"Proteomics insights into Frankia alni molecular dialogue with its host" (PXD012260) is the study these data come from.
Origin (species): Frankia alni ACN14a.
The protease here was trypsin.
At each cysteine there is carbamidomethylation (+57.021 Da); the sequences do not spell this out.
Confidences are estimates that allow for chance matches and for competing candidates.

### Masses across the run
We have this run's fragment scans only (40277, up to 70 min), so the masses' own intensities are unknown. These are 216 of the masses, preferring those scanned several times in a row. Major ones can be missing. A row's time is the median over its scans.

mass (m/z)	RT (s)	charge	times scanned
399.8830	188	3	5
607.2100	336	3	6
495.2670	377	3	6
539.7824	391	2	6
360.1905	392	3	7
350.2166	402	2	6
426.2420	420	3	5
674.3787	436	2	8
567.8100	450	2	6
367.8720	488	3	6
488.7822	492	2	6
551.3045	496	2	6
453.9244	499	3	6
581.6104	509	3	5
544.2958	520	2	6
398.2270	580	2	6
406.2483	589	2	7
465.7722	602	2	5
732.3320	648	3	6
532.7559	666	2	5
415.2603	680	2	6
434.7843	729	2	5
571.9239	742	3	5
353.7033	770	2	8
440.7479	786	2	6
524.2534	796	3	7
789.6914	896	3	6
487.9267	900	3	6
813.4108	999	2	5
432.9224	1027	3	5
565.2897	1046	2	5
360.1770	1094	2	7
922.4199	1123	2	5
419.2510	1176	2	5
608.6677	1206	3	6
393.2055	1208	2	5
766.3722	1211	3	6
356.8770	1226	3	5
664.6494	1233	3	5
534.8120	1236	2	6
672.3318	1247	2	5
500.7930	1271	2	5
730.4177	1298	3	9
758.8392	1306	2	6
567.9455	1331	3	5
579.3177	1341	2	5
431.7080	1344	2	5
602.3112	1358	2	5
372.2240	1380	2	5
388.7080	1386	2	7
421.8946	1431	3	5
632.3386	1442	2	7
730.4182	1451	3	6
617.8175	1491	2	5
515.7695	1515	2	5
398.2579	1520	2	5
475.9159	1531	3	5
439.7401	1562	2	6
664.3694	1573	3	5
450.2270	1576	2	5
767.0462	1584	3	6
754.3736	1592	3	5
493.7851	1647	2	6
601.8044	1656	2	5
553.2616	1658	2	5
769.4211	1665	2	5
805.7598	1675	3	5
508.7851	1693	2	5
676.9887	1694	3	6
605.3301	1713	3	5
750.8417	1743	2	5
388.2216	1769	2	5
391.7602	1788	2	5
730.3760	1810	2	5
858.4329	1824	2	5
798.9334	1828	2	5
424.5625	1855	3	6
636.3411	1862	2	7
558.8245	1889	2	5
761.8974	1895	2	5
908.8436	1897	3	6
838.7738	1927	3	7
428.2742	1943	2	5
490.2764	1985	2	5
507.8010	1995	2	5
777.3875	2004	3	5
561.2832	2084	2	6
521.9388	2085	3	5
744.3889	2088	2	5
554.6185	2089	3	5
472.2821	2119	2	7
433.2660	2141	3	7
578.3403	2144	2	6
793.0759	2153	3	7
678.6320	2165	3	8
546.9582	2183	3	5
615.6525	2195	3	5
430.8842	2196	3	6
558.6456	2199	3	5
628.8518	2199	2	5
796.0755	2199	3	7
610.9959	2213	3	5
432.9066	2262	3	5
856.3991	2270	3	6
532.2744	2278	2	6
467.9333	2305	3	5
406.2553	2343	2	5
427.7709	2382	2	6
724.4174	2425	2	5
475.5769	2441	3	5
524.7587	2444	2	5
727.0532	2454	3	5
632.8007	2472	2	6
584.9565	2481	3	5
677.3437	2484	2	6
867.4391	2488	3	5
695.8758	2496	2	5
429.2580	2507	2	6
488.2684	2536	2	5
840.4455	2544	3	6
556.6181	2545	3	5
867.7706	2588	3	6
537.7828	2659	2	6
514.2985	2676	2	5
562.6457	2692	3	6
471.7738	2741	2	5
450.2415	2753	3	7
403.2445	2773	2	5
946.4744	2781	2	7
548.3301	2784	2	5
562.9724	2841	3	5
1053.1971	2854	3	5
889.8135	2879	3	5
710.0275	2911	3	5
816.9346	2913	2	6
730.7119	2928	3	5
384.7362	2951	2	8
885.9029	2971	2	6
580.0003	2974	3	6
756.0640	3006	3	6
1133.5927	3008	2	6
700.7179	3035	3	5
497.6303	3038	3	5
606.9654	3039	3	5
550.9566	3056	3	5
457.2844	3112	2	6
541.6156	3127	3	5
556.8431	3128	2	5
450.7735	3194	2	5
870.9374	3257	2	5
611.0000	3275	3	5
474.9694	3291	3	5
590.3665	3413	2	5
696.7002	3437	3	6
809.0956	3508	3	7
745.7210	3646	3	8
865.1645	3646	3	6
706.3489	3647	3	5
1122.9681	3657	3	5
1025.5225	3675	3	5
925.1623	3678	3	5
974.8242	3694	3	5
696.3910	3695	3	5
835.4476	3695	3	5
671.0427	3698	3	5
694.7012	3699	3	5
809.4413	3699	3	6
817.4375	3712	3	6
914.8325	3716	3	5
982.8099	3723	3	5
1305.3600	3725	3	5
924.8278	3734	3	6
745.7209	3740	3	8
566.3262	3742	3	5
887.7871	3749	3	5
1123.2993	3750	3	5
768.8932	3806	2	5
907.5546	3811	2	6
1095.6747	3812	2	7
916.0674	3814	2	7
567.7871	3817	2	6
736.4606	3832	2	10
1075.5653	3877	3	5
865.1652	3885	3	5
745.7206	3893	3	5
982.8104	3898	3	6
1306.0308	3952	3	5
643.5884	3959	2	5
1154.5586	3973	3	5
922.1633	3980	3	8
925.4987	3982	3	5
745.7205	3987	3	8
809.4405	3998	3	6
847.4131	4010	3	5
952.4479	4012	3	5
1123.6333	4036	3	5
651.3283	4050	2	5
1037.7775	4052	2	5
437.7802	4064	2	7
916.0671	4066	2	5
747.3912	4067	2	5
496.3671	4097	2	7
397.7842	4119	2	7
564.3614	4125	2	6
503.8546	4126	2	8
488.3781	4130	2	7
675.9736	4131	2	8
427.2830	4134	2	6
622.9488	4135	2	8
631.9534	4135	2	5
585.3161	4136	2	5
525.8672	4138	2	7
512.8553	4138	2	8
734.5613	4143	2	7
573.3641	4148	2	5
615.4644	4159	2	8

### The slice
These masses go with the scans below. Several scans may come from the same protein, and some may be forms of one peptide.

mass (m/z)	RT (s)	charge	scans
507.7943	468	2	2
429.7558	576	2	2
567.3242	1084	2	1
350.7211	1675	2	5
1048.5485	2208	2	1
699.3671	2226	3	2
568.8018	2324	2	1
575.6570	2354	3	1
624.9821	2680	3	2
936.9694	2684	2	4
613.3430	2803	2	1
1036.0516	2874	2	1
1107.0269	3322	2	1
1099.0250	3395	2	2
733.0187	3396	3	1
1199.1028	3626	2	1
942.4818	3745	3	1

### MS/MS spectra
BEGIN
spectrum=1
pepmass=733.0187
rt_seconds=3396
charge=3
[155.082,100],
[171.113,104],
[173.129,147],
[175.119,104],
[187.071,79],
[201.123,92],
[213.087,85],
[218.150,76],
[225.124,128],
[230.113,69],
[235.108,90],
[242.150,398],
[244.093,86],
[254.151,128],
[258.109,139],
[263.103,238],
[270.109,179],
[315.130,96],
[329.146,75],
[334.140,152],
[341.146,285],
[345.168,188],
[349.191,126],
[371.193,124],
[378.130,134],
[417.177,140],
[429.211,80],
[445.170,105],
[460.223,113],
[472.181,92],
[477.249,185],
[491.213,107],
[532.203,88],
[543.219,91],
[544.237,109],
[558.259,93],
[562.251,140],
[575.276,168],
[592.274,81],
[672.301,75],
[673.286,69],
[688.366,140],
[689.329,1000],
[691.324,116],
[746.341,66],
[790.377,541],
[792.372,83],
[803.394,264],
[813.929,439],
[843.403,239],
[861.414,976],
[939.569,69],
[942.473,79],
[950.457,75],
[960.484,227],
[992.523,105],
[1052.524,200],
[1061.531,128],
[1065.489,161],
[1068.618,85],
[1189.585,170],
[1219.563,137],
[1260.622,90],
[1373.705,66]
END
Candidate: IQEGFLDFDATVATPDQMAK
Match probability: 99%
Source protein: Large ribosomal subunit protein uL1 (rplA, Q0RRT5)
Explained peaks: {"int VA": 171.113, "int EG": 187.071, "y2-NH3": 201.123, "int PD": 213.087, "y2": 218.150, "b2-NH3": 225.124, "int QE-CO": 230.113, "int DF-CO": 235.108, "b2": 242.150, "int DQ": 244.093, "int QE": 258.109, "int DF": 263.103, "int QEG": 315.130, "int EGF": 334.140, "int PDQ": 341.146, "y6++": 345.168, "y3": 349.191, "b3": 371.193, "int DFD": 378.130, "y4-NH3": 460.223, "y4": 477.249, "int LDFD": 491.213, "int PDQMA": 543.219, "b5-NH3": 558.259, "y5": 592.274, "y6-NH3": 672.301, "b6": 688.366, "y6": 689.329, "y14-H2O++": 746.341, "y7": 790.377, "b7": 803.394, "y8-H2O": 843.403, "y8": 861.414, "y9-H2O": 942.473, "b8": 950.457, "y9": 960.484, "y10": 1061.531, "b9": 1065.489, "b11-H2O": 1219.563}
Probably co-isolated: AAADAGLPGVLAHGMLTMATATR, 3+, precursor 732.71. Ions: y1 175.119, b4 329.146, y10 1052.524, y11 1189.585, y12 1260.622, y13 1373.705

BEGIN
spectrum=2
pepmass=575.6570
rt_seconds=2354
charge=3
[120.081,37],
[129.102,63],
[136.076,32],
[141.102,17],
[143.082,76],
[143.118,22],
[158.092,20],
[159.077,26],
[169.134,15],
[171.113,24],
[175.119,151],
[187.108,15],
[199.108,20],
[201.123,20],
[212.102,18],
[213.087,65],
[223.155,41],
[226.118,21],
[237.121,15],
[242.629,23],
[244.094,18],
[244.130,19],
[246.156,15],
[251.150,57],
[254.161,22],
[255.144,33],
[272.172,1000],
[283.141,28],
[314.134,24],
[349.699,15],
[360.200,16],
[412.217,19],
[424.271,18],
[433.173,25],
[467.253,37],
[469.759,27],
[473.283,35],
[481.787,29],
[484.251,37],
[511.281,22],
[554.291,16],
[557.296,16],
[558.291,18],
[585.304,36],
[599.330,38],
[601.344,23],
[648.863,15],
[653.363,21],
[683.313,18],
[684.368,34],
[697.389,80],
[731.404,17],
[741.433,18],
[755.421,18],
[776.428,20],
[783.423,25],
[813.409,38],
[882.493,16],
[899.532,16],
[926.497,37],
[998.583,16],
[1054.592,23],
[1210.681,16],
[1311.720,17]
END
Candidate: AATGTGLVKLEVTPDPR
Match probability: 99%
Source protein: Thiazole synthase (thiG, Q0RFM2)
Explained peaks: {"b2": 143.082, "int GL-CO": 143.118, "y1-NH3": 158.092, "int TG": 159.077, "int GL": 171.113, "y1": 175.119, "int TP": 199.108, "int VT": 201.123, "int PD": 213.087, "b3-H2O": 226.118, "y4++": 242.629, "b3": 244.130, "y2-H2O": 254.161, "y2-NH3": 255.144, "y2": 272.172, "b4-H2O": 283.141, "int TPD": 314.134, "y4": 484.251, "b7-H2O": 554.291, "y5": 585.304, "b8-H2O": 653.363, "y6": 684.368, "y15-NH3++": 783.423, "y7": 813.409, "y8": 926.497, "y9": 1054.592}

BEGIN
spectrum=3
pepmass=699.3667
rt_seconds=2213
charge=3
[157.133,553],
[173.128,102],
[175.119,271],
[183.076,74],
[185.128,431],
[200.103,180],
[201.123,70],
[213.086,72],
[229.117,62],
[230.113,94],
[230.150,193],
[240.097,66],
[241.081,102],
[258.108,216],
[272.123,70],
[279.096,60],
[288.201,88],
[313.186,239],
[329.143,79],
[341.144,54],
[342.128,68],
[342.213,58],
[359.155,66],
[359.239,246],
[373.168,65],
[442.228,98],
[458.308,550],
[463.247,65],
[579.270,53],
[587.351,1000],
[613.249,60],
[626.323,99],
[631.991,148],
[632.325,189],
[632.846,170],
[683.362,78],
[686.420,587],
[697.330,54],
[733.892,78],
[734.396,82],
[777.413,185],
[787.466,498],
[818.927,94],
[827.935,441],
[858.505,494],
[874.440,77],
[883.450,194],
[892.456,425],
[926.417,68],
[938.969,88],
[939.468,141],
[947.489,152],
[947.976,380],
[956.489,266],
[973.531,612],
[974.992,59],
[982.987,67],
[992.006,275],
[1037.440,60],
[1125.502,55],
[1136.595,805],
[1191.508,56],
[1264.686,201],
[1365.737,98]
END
Candidate: LAQETSTTKYDATVEVAIR
Match probability: 99%
Source protein: Large ribosomal subunit protein uL1 (rplA, Q0RRT5)
Explained peaks: {"a2": 157.133, "int TV-CO": 173.128, "y1": 175.119, "b2": 185.128, "int AQ": 200.103, "int TV": 201.123, "int VE": 229.117, "int QE-CO": 230.113, "int TK": 230.150, "int QE-H2O": 240.097, "int QE": 258.108, "int YD": 279.096, "y2": 288.201, "b3": 313.186, "int AQE": 329.143, "int QET-H2O": 341.144, "y3-NH3": 342.213, "int QET": 359.155, "y3": 359.239, "b4": 442.228, "y4": 458.308, "y5": 587.351, "y11++": 632.846, "y6": 686.420, "b13-NH3++": 697.330, "y13++": 733.892, "y13++ 13C": 734.396, "y14++": 777.413, "y7": 787.466, "y15-H2O++": 818.927, "y15++": 827.935, "y8": 858.505, "y16-H2O++": 883.450, "y16++": 892.456, "y17-H2O++": 947.489, "y17-NH3++": 947.976, "y17++": 956.489, "y9": 973.531, "y18++": 992.006, "y10": 1136.595, "y11": 1264.686, "y12": 1365.737}

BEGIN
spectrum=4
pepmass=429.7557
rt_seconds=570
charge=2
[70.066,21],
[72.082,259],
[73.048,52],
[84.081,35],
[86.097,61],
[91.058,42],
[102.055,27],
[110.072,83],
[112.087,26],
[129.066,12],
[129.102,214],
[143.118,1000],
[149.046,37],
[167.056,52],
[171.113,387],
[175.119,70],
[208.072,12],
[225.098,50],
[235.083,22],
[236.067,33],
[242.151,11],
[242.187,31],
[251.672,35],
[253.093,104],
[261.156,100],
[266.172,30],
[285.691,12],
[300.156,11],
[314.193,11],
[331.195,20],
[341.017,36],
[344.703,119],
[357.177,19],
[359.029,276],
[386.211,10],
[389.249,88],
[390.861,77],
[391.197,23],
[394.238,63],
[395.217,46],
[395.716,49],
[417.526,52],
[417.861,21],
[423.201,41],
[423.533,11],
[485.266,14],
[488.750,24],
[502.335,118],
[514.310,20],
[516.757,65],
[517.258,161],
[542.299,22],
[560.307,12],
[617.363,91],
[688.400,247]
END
Candidate: AVADIKGGK
Match probability: 99%
Source protein: Large ribosomal subunit protein uL1 (rplA, Q0RRT5)
Explained peaks: {"imm. V": 72.082, "imm. K-NH3": 84.081, "imm. L/I": 86.097, "y1-H2O": 129.102, "a2": 143.118, "b2": 171.113, "b3": 242.151, "int IK": 242.187, "y5++": 251.672, "y3": 261.156, "int ADI": 300.156, "y7++": 344.703, "b4": 357.177, "y4": 389.249, "y8++": 394.238, "y5": 502.335, "y6": 617.363, "y7": 688.400}

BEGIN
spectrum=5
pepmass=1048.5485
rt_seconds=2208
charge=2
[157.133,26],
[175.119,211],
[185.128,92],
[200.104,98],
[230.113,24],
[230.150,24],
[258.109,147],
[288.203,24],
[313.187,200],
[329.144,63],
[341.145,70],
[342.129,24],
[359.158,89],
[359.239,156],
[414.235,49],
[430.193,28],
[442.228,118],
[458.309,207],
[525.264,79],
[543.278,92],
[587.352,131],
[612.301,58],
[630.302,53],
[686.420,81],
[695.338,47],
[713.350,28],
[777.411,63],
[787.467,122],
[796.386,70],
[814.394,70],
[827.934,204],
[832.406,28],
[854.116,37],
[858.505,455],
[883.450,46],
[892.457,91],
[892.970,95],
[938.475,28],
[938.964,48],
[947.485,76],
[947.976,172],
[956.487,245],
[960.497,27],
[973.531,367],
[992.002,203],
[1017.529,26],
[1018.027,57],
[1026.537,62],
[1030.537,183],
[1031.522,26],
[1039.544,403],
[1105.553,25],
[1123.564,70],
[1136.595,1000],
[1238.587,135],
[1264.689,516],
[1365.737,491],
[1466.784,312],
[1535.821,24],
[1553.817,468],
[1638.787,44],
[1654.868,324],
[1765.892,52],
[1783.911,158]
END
Same neutral mass as scan 3, at another charge and at about the same time. Recurring here: scan 3's y10, y11, y12, y14++, y15++, y16++, y17++ and y18++.
Candidate: LAQETSTTKYDATVEVAIR
Match probability: 99%
Source protein: Large ribosomal subunit protein uL1 (rplA, Q0RRT5)
Explained peaks: {"a2": 157.133, "y1": 175.119, "b2": 185.128, "int AQ": 200.104, "int QE-CO": 230.113, "int TK": 230.150, "int QE": 258.109, "y2": 288.203, "b3": 313.187, "int AQE": 329.144, "int QET-H2O": 341.145, "int QET": 359.158, "y3": 359.239, "a4": 414.235, "int AQET": 430.193, "b4": 442.228, "y4": 458.309, "b5-H2O": 525.264, "b5": 543.278, "y5": 587.352, "b6-H2O": 612.301, "y6": 686.420, "b7-H2O": 713.350, "y14++": 777.411, "y7": 787.467, "b8-H2O": 814.394, "y15++": 827.934, "b8": 832.406, "y8": 858.505, "y16-H2O++": 883.450, "y16++": 892.457, "y17-H2O++": 947.485, "y17-NH3++": 947.976, "y17++": 956.487, "b9": 960.497, "y9": 973.531, "y18++": 992.002, "precursor-H2O++": 1039.544, "b10-H2O": 1105.553, "b10": 1123.564, "y10": 1136.595, "b11": 1238.587, "y11": 1264.689, "y12": 1365.737, "y13": 1466.784, "y14": 1553.817, "b15": 1638.787, "y15": 1654.868, "y16-H2O": 1765.892, "y16": 1783.911}

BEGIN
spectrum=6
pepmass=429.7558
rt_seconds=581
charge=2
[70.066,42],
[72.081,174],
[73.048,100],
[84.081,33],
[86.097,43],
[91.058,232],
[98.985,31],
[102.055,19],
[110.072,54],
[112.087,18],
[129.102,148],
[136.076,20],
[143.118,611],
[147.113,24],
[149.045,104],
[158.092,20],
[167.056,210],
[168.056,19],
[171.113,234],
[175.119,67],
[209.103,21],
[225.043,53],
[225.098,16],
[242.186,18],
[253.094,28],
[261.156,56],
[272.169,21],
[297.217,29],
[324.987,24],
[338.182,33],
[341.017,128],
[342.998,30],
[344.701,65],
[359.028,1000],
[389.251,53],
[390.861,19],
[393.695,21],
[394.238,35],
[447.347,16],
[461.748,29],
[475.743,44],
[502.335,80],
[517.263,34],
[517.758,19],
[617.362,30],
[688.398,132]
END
The same precursor as scan 4 and at about the same time. Recurring here: that scan's b2, y3, y4, y5, y6, y7, y7++ and y8++.
Candidate: AVADIKGGK
Match probability: 99%
Source protein: Large ribosomal subunit protein uL1 (rplA, Q0RRT5)
Explained peaks: {"imm. V": 72.081, "imm. K-NH3": 84.081, "imm. L/I": 86.097, "y1-H2O": 129.102, "a2": 143.118, "y1": 147.113, "b2": 171.113, "y3": 261.156, "y7++": 344.701, "y4": 389.251, "y8++": 394.238, "y5": 502.335, "y6": 617.362, "y7": 688.398}

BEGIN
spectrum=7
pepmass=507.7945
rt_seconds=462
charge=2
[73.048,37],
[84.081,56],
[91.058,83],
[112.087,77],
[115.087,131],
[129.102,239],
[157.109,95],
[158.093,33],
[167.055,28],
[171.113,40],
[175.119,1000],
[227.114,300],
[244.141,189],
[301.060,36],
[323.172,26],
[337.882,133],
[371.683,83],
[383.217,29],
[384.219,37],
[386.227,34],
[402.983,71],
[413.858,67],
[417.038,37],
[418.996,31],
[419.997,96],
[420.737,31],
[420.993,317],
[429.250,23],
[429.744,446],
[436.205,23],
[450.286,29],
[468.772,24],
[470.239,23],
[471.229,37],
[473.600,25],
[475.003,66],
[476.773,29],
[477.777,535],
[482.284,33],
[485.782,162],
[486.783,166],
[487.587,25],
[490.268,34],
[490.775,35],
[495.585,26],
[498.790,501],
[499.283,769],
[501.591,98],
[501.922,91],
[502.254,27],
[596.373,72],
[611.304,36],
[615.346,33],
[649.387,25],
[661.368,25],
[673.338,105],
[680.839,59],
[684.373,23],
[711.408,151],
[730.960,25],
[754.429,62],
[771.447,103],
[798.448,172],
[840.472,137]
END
Candidate: SRPELTRR
Match probability: 60%
Explained peaks: {"imm. R-NH3": 112.087, "y1-H2O": 157.109, "y1-NH3": 158.093, "y1": 175.119, "b2-NH3": 227.114, "b2": 244.141, "y6++": 386.227, "b7++": 420.737, "b4": 470.239, "precursor-H2O++": 498.790, "precursor-NH3++": 499.283, "b6": 684.373, "y6-NH3": 754.429, "y6": 771.447, "b7": 840.472}

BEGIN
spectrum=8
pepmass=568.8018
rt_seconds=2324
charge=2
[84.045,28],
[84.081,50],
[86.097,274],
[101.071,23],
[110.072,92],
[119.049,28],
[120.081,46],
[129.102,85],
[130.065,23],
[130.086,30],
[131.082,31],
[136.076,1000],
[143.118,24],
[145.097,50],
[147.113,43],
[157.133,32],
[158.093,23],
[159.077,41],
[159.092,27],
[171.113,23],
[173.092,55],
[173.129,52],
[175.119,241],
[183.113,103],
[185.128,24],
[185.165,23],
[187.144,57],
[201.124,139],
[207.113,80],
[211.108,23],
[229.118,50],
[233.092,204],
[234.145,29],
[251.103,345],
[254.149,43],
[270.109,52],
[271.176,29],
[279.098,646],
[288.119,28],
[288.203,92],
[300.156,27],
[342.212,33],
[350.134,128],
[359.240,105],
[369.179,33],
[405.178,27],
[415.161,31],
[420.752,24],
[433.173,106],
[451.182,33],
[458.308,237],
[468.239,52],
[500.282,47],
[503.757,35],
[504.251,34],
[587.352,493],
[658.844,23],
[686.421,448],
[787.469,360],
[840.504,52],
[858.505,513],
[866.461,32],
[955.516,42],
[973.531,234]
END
Relative to scan 3, this peptide measures about 959.49 Da lighter. Shared peaks include that scan's y2, y3, y4, y5, y6, y7, y8 and y9.
Candidate: YDATVEVAIR
Match probability: 99%
Source protein: Large ribosomal subunit protein uL1 (rplA, Q0RRT5)
Explained peaks: {"imm. E-H2O": 84.045, "imm. L/I": 86.097, "imm. Y": 136.076, "int VA-CO": 143.118, "int AT-CO": 145.097, "int AI-CO": 157.133, "y1-NH3": 158.093, "int VA": 171.113, "int AT": 173.092, "int TV-CO": 173.129, "y1": 175.119, "int TV-H2O": 183.113, "int AI": 185.128, "int TV": 201.124, "int VE-H2O": 211.108, "int VE": 229.118, "a2": 251.103, "int DAT-H2O": 270.109, "y2-NH3": 271.176, "b2": 279.098, "int DAT": 288.119, "y2": 288.203, "int EVA": 300.156, "y3-NH3": 342.212, "b3": 350.134, "y3": 359.240, "y8-H2O++": 420.752, "b4-H2O": 433.173, "b4": 451.182, "y4": 458.308, "y5": 587.352, "y6": 686.421, "y7": 787.469, "y8": 858.505, "y9-H2O": 955.516, "y9": 973.531}

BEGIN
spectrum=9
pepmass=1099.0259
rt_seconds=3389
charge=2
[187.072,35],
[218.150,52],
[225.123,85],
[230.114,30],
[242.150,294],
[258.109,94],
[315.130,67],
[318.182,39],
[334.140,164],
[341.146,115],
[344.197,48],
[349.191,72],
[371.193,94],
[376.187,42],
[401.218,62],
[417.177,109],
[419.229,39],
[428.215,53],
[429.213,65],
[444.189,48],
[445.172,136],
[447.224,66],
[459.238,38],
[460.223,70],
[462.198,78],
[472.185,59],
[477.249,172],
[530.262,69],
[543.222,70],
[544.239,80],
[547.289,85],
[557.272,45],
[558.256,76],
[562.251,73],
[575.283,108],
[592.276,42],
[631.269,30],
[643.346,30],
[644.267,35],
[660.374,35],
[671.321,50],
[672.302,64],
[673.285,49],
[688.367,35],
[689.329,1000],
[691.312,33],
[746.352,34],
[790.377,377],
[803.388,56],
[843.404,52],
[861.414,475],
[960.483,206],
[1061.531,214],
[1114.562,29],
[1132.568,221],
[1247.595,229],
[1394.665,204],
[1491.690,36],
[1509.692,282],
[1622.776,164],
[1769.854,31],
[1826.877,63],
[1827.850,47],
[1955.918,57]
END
The same neutral mass as scan 1, at another charge and at about the same time. The peaks in common include scan 1's y3, y4, y5, y6, y7, y8, y9 and y10.
Candidate: IQEGFLDFDATVATPDQMAK
Match probability: 99%
Source protein: Large ribosomal subunit protein uL1 (rplA, Q0RRT5)
Explained peaks: {"int EG": 187.072, "y2": 218.150, "b2-NH3": 225.123, "int QE-CO": 230.114, "b2": 242.150, "int QE": 258.109, "int QEG": 315.130, "int GFL": 318.182, "int EGF": 334.140, "int PDQ": 341.146, "y3": 349.191, "b3": 371.193, "int FLD": 376.187, "b4": 428.215, "int EGFL": 447.224, "y4-H2O": 459.238, "y4-NH3": 460.223, "int QEGF": 462.198, "int PDQM": 472.185, "y4": 477.249, "int PDQMA": 543.222, "a5": 547.289, "b5-H2O": 557.272, "b5-NH3": 558.256, "b5": 575.283, "y5": 592.276, "a6": 660.374, "y6-H2O": 671.321, "y6-NH3": 672.302, "b6": 688.367, "y6": 689.329, "y7": 790.377, "b7": 803.388, "y8-H2O": 843.404, "y8": 861.414, "y9": 960.483, "y10": 1061.531, "y11-H2O": 1114.562, "y11": 1132.568, "y12": 1247.595, "y13": 1394.665, "b14-NH3": 1491.690, "y14": 1509.692, "y15": 1622.776, "y16": 1769.854, "y17": 1826.877, "y18": 1955.918}

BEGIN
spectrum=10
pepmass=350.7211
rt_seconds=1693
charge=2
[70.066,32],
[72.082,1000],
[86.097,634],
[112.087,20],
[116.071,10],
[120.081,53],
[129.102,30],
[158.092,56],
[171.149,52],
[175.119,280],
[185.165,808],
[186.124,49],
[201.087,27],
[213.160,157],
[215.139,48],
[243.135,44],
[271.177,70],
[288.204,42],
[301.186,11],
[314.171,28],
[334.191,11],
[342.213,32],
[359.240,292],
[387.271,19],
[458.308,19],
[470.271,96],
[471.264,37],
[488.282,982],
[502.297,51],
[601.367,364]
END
Candidate: not identified

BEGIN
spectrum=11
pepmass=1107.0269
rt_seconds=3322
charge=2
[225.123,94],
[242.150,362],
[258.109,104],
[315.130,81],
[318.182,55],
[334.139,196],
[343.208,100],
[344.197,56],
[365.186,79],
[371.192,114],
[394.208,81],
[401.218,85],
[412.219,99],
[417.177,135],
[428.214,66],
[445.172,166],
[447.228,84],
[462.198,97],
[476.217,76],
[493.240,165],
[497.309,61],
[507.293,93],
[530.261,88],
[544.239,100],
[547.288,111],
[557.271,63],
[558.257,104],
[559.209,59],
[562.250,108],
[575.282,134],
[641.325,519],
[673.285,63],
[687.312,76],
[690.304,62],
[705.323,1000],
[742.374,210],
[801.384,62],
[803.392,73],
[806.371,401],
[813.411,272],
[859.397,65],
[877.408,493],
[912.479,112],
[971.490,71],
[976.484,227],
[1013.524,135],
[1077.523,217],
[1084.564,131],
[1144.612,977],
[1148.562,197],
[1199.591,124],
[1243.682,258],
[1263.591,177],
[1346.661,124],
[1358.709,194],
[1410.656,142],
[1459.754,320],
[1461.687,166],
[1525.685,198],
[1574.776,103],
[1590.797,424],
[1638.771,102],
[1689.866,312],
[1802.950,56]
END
Relative to scan 9, this peptide measures about 16.00 Da heavier. The peaks in common include scan 9's b2, b3, b4, b5 and b7. Shifted by that mass: scan 9's y3 to 365.186, y4 to 493.240, y6 to 705.323, y7 to 806.371, y8 to 877.408.
Candidate: IQEGFLDFDATVATPDQM[Oxidation]AK
Match probability: 99%
Source protein: Large ribosomal subunit protein uL1 (rplA, Q0RRT5)
Explained peaks: {"b2-NH3": 225.123, "b2": 242.150, "int QE": 258.109, "int QEG": 315.130, "int GFL": 318.182, "int EGF": 334.139, "y3": 365.186, "b3": 371.192, "b4": 428.214, "int QEGF": 462.198, "y4-NH3": 476.217, "y4": 493.240, "y10-H2O++": 530.261, "a5": 547.288, "b5-H2O": 557.271, "b5-NH3": 558.257, "b5": 575.282, "y6-CH4SO": 641.325, "y6-H2O": 687.312, "y6": 705.323, "y7-CH4SO": 742.374, "b7": 803.392, "y7": 806.371, "y8-CH4SO": 813.411, "y8-H2O": 859.397, "y8": 877.408, "y9-CH4SO": 912.479, "y9": 976.484, "y10-CH4SO": 1013.524, "y10": 1077.523, "y11-CH4SO": 1084.564, "y11": 1148.562, "y12-CH4SO": 1199.591, "y12": 1263.591, "y13-CH4SO": 1346.661, "y13": 1410.656, "y14-CH4SO": 1461.687, "y14": 1525.685, "y15-CH4SO": 1574.776, "y15": 1638.771}
Probably co-isolated: IGPGSIVMTDVPAGSTVFAAPAR, 2+, precursor 1107.59. Ions: y3 343.208, b5 412.219, b10 971.490, y12 1144.612, y13 1243.682, y14 1358.709, y15 1459.754, y16 1590.797, y17 1689.866, y18 1802.950

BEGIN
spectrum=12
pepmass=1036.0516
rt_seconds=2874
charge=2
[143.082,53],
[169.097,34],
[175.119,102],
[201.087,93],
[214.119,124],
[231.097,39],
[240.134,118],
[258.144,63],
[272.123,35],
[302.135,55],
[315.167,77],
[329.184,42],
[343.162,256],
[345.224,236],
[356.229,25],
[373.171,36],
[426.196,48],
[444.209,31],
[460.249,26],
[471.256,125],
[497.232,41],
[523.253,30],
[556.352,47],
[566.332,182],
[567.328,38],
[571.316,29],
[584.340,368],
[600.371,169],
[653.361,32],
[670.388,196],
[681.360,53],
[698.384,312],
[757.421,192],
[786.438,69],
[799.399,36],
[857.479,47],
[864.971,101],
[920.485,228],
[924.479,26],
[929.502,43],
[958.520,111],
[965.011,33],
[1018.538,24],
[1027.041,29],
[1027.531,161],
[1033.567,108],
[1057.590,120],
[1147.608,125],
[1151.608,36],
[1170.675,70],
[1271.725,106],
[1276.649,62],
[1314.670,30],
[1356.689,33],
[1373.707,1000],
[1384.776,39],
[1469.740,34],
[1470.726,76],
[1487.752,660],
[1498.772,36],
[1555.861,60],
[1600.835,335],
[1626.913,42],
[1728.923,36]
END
Candidate: AAAEKINPENLYSPLDAVR
Match probability: 90%
Source protein: Large ribosomal subunit protein uL1 (rplA, Q0RRT5)
Explained peaks: {"b2": 143.082, "y1": 175.119, "int AE": 201.087, "b3": 214.119, "int EK-H2O": 240.134, "int EK": 258.144, "int AAE": 272.123, "a4": 315.167, "int AEK": 329.184, "b4": 343.162, "y3": 345.224, "int KIN": 356.229, "y4": 460.249, "b5": 471.256, "b6-H2O": 566.332, "b6": 584.340, "y6-NH3": 653.361, "y6": 670.388, "b7-NH3": 681.360, "b7": 698.384, "y7": 757.421, "y15++": 864.971, "y8": 920.485, "b9": 924.479, "y17++": 965.011, "precursor-H2O++": 1027.041, "precursor-NH3++": 1027.531, "y9": 1033.567, "y10": 1147.608, "b11": 1151.608, "y11": 1276.649, "b12": 1314.670, "y12-NH3": 1356.689, "y12": 1373.707, "y13-H2O": 1469.740, "y13-NH3": 1470.726, "y13": 1487.752, "y14": 1600.835, "y15": 1728.923}
Probably co-isolated: TEAAAAGNLTIVTAGEPATIAK, 2+, precursor 1035.56. Ions: b2 231.097, b3 302.135, b4 373.171, b5 444.209, y6 600.371, y8 786.438, b9 799.399, y9 857.479, y10 958.520, y11 1057.590, y12 1170.675, y13 1271.725, y16 1555.861, y17 1626.913

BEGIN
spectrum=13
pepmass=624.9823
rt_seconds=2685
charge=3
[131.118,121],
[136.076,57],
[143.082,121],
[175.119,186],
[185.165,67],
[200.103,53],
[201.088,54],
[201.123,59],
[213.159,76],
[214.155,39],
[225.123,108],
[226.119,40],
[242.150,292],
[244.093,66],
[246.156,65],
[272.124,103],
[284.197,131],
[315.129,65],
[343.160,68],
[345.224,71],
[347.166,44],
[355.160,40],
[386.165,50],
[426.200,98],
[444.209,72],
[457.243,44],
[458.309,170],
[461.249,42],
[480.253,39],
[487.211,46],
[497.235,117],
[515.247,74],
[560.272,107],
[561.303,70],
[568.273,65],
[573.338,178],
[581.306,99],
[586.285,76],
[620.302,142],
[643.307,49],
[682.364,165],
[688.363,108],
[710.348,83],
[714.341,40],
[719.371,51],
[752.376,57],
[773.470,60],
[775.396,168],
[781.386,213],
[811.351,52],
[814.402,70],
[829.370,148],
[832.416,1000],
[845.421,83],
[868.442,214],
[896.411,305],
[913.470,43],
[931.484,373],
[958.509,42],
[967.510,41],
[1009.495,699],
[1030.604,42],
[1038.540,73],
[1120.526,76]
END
Candidate: AAEATAAGADIVGSDDLVAR
Match probability: 99%
Source protein: Large ribosomal subunit protein uL1 (rplA, Q0RRT5)
Explained peaks: {"b2": 143.082, "y1": 175.119, "int IV-CO": 185.165, "int AAG": 200.103, "int AE": 201.088, "int IV": 213.159, "int GAD": 244.093, "y2": 246.156, "b3": 272.124, "int LVA": 284.197, "int AGAD": 315.129, "b4": 343.160, "y3": 345.224, "b5-H2O": 426.200, "b5": 444.209, "y9-H2O++": 457.243, "y4": 458.309, "b6-H2O": 497.235, "b6": 515.247, "b7-H2O": 568.273, "y5": 573.338, "b7": 586.285, "b8": 643.307, "y6": 688.363, "b9": 714.341, "y7": 775.396, "b10-H2O": 811.351, "y8-H2O": 814.402, "b10": 829.370, "y8": 832.416, "y9-H2O": 913.470, "y9": 931.484}
Probably co-isolated: IQLDAETFTGR, 2+, precursor 625.82. Ions: b2 242.150, y4 480.253, y5 581.306, y6 710.348, y7 781.386, y8 896.411, y9 1009.495

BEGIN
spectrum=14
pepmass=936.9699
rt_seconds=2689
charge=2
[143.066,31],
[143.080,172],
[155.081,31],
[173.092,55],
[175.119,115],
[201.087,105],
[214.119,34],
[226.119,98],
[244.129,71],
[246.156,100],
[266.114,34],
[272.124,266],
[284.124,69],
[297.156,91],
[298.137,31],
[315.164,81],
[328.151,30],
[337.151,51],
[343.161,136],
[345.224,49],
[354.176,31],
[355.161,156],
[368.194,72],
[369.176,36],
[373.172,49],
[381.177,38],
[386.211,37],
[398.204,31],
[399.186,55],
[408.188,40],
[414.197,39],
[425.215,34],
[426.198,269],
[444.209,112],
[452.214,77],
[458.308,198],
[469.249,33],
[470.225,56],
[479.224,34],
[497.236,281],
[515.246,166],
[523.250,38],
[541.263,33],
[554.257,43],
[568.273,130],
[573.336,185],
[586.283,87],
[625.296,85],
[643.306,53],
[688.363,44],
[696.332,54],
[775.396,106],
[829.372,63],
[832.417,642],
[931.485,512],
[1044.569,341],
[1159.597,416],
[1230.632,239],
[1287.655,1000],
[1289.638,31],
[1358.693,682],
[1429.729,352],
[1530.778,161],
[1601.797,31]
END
Same neutral mass as scan 13, in a different charge state and at about the same time. The peaks in common include that scan's y2, y3, y4, y5, y6, y7, y8 and y9.
Candidate: AAEATAAGADIVGSDDLVAR
Match probability: 99%
Source protein: Large ribosomal subunit protein uL1 (rplA, Q0RRT5)
Explained peaks: {"b2": 143.080, "int AT-H2O": 155.081, "int AT": 173.092, "y1": 175.119, "int AE": 201.087, "a3": 244.129, "y2": 246.156, "b3": 272.124, "a4": 315.164, "b4": 343.161, "y3": 345.224, "int AEAT": 373.172, "b5-H2O": 426.198, "b5": 444.209, "y4": 458.308, "b6-H2O": 497.236, "b6": 515.246, "b7-H2O": 568.273, "y5": 573.336, "b7": 586.283, "b8-H2O": 625.296, "b8": 643.306, "y6": 688.363, "b9-H2O": 696.332, "y7": 775.396, "b10": 829.372, "y8": 832.417, "y9": 931.485, "y10": 1044.569, "y11": 1159.597, "y12": 1230.632, "y13": 1287.655, "y14": 1358.693, "y15": 1429.729, "y16": 1530.778}

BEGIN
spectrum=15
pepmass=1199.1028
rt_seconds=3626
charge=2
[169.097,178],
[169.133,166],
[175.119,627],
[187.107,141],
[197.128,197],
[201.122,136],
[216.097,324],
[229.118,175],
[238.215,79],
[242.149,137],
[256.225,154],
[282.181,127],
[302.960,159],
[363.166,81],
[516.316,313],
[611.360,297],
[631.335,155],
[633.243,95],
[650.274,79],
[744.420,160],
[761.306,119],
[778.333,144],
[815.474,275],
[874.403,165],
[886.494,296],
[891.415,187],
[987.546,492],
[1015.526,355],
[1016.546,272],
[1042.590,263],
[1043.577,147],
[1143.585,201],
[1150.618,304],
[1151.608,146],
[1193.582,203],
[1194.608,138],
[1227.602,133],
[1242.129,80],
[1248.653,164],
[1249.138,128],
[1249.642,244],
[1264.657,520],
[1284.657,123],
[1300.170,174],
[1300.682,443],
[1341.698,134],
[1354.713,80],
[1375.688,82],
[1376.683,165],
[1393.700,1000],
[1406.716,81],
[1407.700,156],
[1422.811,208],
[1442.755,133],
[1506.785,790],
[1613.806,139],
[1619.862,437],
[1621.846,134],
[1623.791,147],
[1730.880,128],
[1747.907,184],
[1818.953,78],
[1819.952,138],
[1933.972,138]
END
Candidate: TNFTDAQLIENYTAALDEIVR
Match probability: 99%
Source protein: Large ribosomal subunit protein uL1 (rplA, Q0RRT5)
Explained peaks: {"y1": 175.119, "int LD-CO": 201.122, "b2": 216.097, "int LD": 229.118, "int QL": 242.149, "b3": 363.166, "y4": 516.316, "y5": 631.335, "b6-NH3": 633.243, "b6": 650.274, "y6": 744.420, "b7-NH3": 761.306, "b7": 778.333, "y7": 815.474, "b8-NH3": 874.403, "y8": 886.494, "b8": 891.415, "y9": 987.546, "y10": 1150.618, "y11": 1264.657, "y12-H2O": 1375.688, "y12-NH3": 1376.683, "y12": 1393.700, "y13": 1506.785, "y14": 1619.862, "y15-NH3": 1730.880, "y15": 1747.907, "y16": 1818.953, "y16 13C": 1819.952, "y17": 1933.972}

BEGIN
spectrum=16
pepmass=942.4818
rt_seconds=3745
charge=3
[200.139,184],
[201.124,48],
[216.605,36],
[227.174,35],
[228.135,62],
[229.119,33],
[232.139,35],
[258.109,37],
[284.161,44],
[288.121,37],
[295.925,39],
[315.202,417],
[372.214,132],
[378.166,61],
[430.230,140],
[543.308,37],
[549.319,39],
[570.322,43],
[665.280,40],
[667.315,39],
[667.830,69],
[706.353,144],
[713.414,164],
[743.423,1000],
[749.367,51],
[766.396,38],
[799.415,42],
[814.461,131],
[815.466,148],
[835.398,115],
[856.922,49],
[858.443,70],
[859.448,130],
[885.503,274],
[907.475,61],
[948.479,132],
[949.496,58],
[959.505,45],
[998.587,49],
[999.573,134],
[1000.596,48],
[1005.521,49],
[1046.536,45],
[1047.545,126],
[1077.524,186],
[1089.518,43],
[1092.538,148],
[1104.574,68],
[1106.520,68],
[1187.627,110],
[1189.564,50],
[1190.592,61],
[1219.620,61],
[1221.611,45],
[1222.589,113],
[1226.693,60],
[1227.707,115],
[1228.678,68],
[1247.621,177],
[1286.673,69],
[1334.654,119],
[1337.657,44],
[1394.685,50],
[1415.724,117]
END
Candidate: unassigned

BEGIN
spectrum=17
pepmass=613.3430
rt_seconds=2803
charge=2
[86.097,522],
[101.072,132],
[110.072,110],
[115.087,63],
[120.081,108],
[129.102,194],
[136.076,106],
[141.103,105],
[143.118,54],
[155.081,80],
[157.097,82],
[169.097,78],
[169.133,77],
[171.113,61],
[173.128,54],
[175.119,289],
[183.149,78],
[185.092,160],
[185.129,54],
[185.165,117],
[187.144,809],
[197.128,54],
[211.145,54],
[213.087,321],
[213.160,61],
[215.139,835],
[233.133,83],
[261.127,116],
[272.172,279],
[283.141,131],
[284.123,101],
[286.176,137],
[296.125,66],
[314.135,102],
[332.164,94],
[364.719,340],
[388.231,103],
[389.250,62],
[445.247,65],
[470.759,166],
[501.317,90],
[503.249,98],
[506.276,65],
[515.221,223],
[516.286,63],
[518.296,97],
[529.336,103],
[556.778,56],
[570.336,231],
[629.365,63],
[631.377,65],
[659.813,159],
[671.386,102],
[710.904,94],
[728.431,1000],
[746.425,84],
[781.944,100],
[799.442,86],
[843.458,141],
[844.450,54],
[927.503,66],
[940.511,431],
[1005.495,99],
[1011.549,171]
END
Candidate: TLAPDPIETLR
Match probability: 99%
Source protein: Thiazole synthase (thiG, Q0RFM2)
Explained peaks: {"imm. L/I": 86.097, "int AP-CO": 141.103, "int AP": 169.097, "y1": 175.119, "int PI-CO": 183.149, "int PD-CO": 185.092, "int LA": 185.129, "a2": 187.144, "b2-H2O": 197.128, "int PI": 211.145, "int PD": 213.087, "b2": 215.139, "int APD": 284.123, "b3": 286.176, "y6++": 364.719, "y3": 389.250, "y8++": 470.759, "y9++": 506.276, "y4": 518.296, "y5": 631.377, "y6": 728.431, "y7": 843.458, "y8": 940.511, "y9": 1011.549}

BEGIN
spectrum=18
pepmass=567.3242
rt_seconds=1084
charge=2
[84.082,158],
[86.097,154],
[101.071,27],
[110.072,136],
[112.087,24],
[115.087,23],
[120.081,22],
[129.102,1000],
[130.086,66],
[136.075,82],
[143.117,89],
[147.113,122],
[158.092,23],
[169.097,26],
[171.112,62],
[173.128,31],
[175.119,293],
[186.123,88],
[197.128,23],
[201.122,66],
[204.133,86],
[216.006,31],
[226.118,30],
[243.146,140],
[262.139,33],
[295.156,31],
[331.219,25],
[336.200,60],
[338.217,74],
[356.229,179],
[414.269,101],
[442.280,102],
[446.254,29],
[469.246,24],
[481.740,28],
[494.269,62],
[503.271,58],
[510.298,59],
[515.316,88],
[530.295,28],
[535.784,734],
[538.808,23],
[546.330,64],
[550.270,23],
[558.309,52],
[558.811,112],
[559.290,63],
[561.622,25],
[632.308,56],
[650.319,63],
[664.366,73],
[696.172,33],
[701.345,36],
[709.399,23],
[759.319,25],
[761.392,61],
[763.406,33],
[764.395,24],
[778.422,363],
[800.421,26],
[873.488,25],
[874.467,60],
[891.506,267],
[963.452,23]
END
Candidate: GGKINFRVDK
Match probability: 99%
Source protein: Large ribosomal subunit protein uL1 (rplA, Q0RRT5)
Explained peaks: {"imm. K-NH3": 84.082, "imm. L/I": 86.097, "imm. R-NH3": 112.087, "imm. F": 120.081, "y1-H2O": 129.102, "y1-NH3": 130.086, "y1": 147.113, "b3-NH3": 226.118, "b3": 243.146, "y2": 262.139, "b4-H2O": 338.217, "b4": 356.229, "y7++": 446.254, "b9++": 494.269, "y8++": 510.298, "y9-NH3++": 530.295, "y9++": 538.808, "precursor-H2O++": 558.309, "precursor-NH3++": 558.811, "y5": 664.366, "y6-NH3": 761.392, "y6": 778.422, "y7-H2O": 873.488, "y7-NH3": 874.467, "y7": 891.506}

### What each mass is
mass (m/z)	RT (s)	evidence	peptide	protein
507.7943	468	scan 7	SRPELTRR (uncertain)	-
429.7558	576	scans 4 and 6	AVADIKGGK	rplA
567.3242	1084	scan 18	GGKINFRVDK	rplA
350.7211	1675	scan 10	not assigned	-
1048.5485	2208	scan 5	LAQETSTTKYDATVEVAIR	rplA
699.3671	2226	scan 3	LAQETSTTKYDATVEVAIR	rplA
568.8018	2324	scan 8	YDATVEVAIR	rplA
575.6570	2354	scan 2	AATGTGLVKLEVTPDPR	thiG
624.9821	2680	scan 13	AAEATAAGADIVGSDDLVAR	rplA
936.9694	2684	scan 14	AAEATAAGADIVGSDDLVAR	rplA
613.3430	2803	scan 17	TLAPDPIETLR	thiG
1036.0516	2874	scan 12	AAAEKINPENLYSPLDAVR	rplA
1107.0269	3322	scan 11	IQEGFLDFDATVATPDQM[Oxidation]AK	rplA
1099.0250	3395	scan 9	IQEGFLDFDATVATPDQMAK	rplA
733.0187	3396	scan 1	IQEGFLDFDATVATPDQMAK	rplA
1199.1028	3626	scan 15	TNFTDAQLIENYTAALDEIVR	rplA
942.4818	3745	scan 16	not assigned	-

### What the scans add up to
- Scans 1, 3, 4, 5, 6, 8, 9, 11, 12, 13, 14, 15 and 18: 8 peptides of Large ribosomal subunit protein uL1 (rplA, Q0RRT5). These scans cover residues 9-46, 83-122, 151-166 and 177-197 of its 238 residues.
- Scans 2 and 17: 2 peptides of Thiazole synthase (thiG, Q0RFM2). These scans cover residues 85-112 of its 269 residues.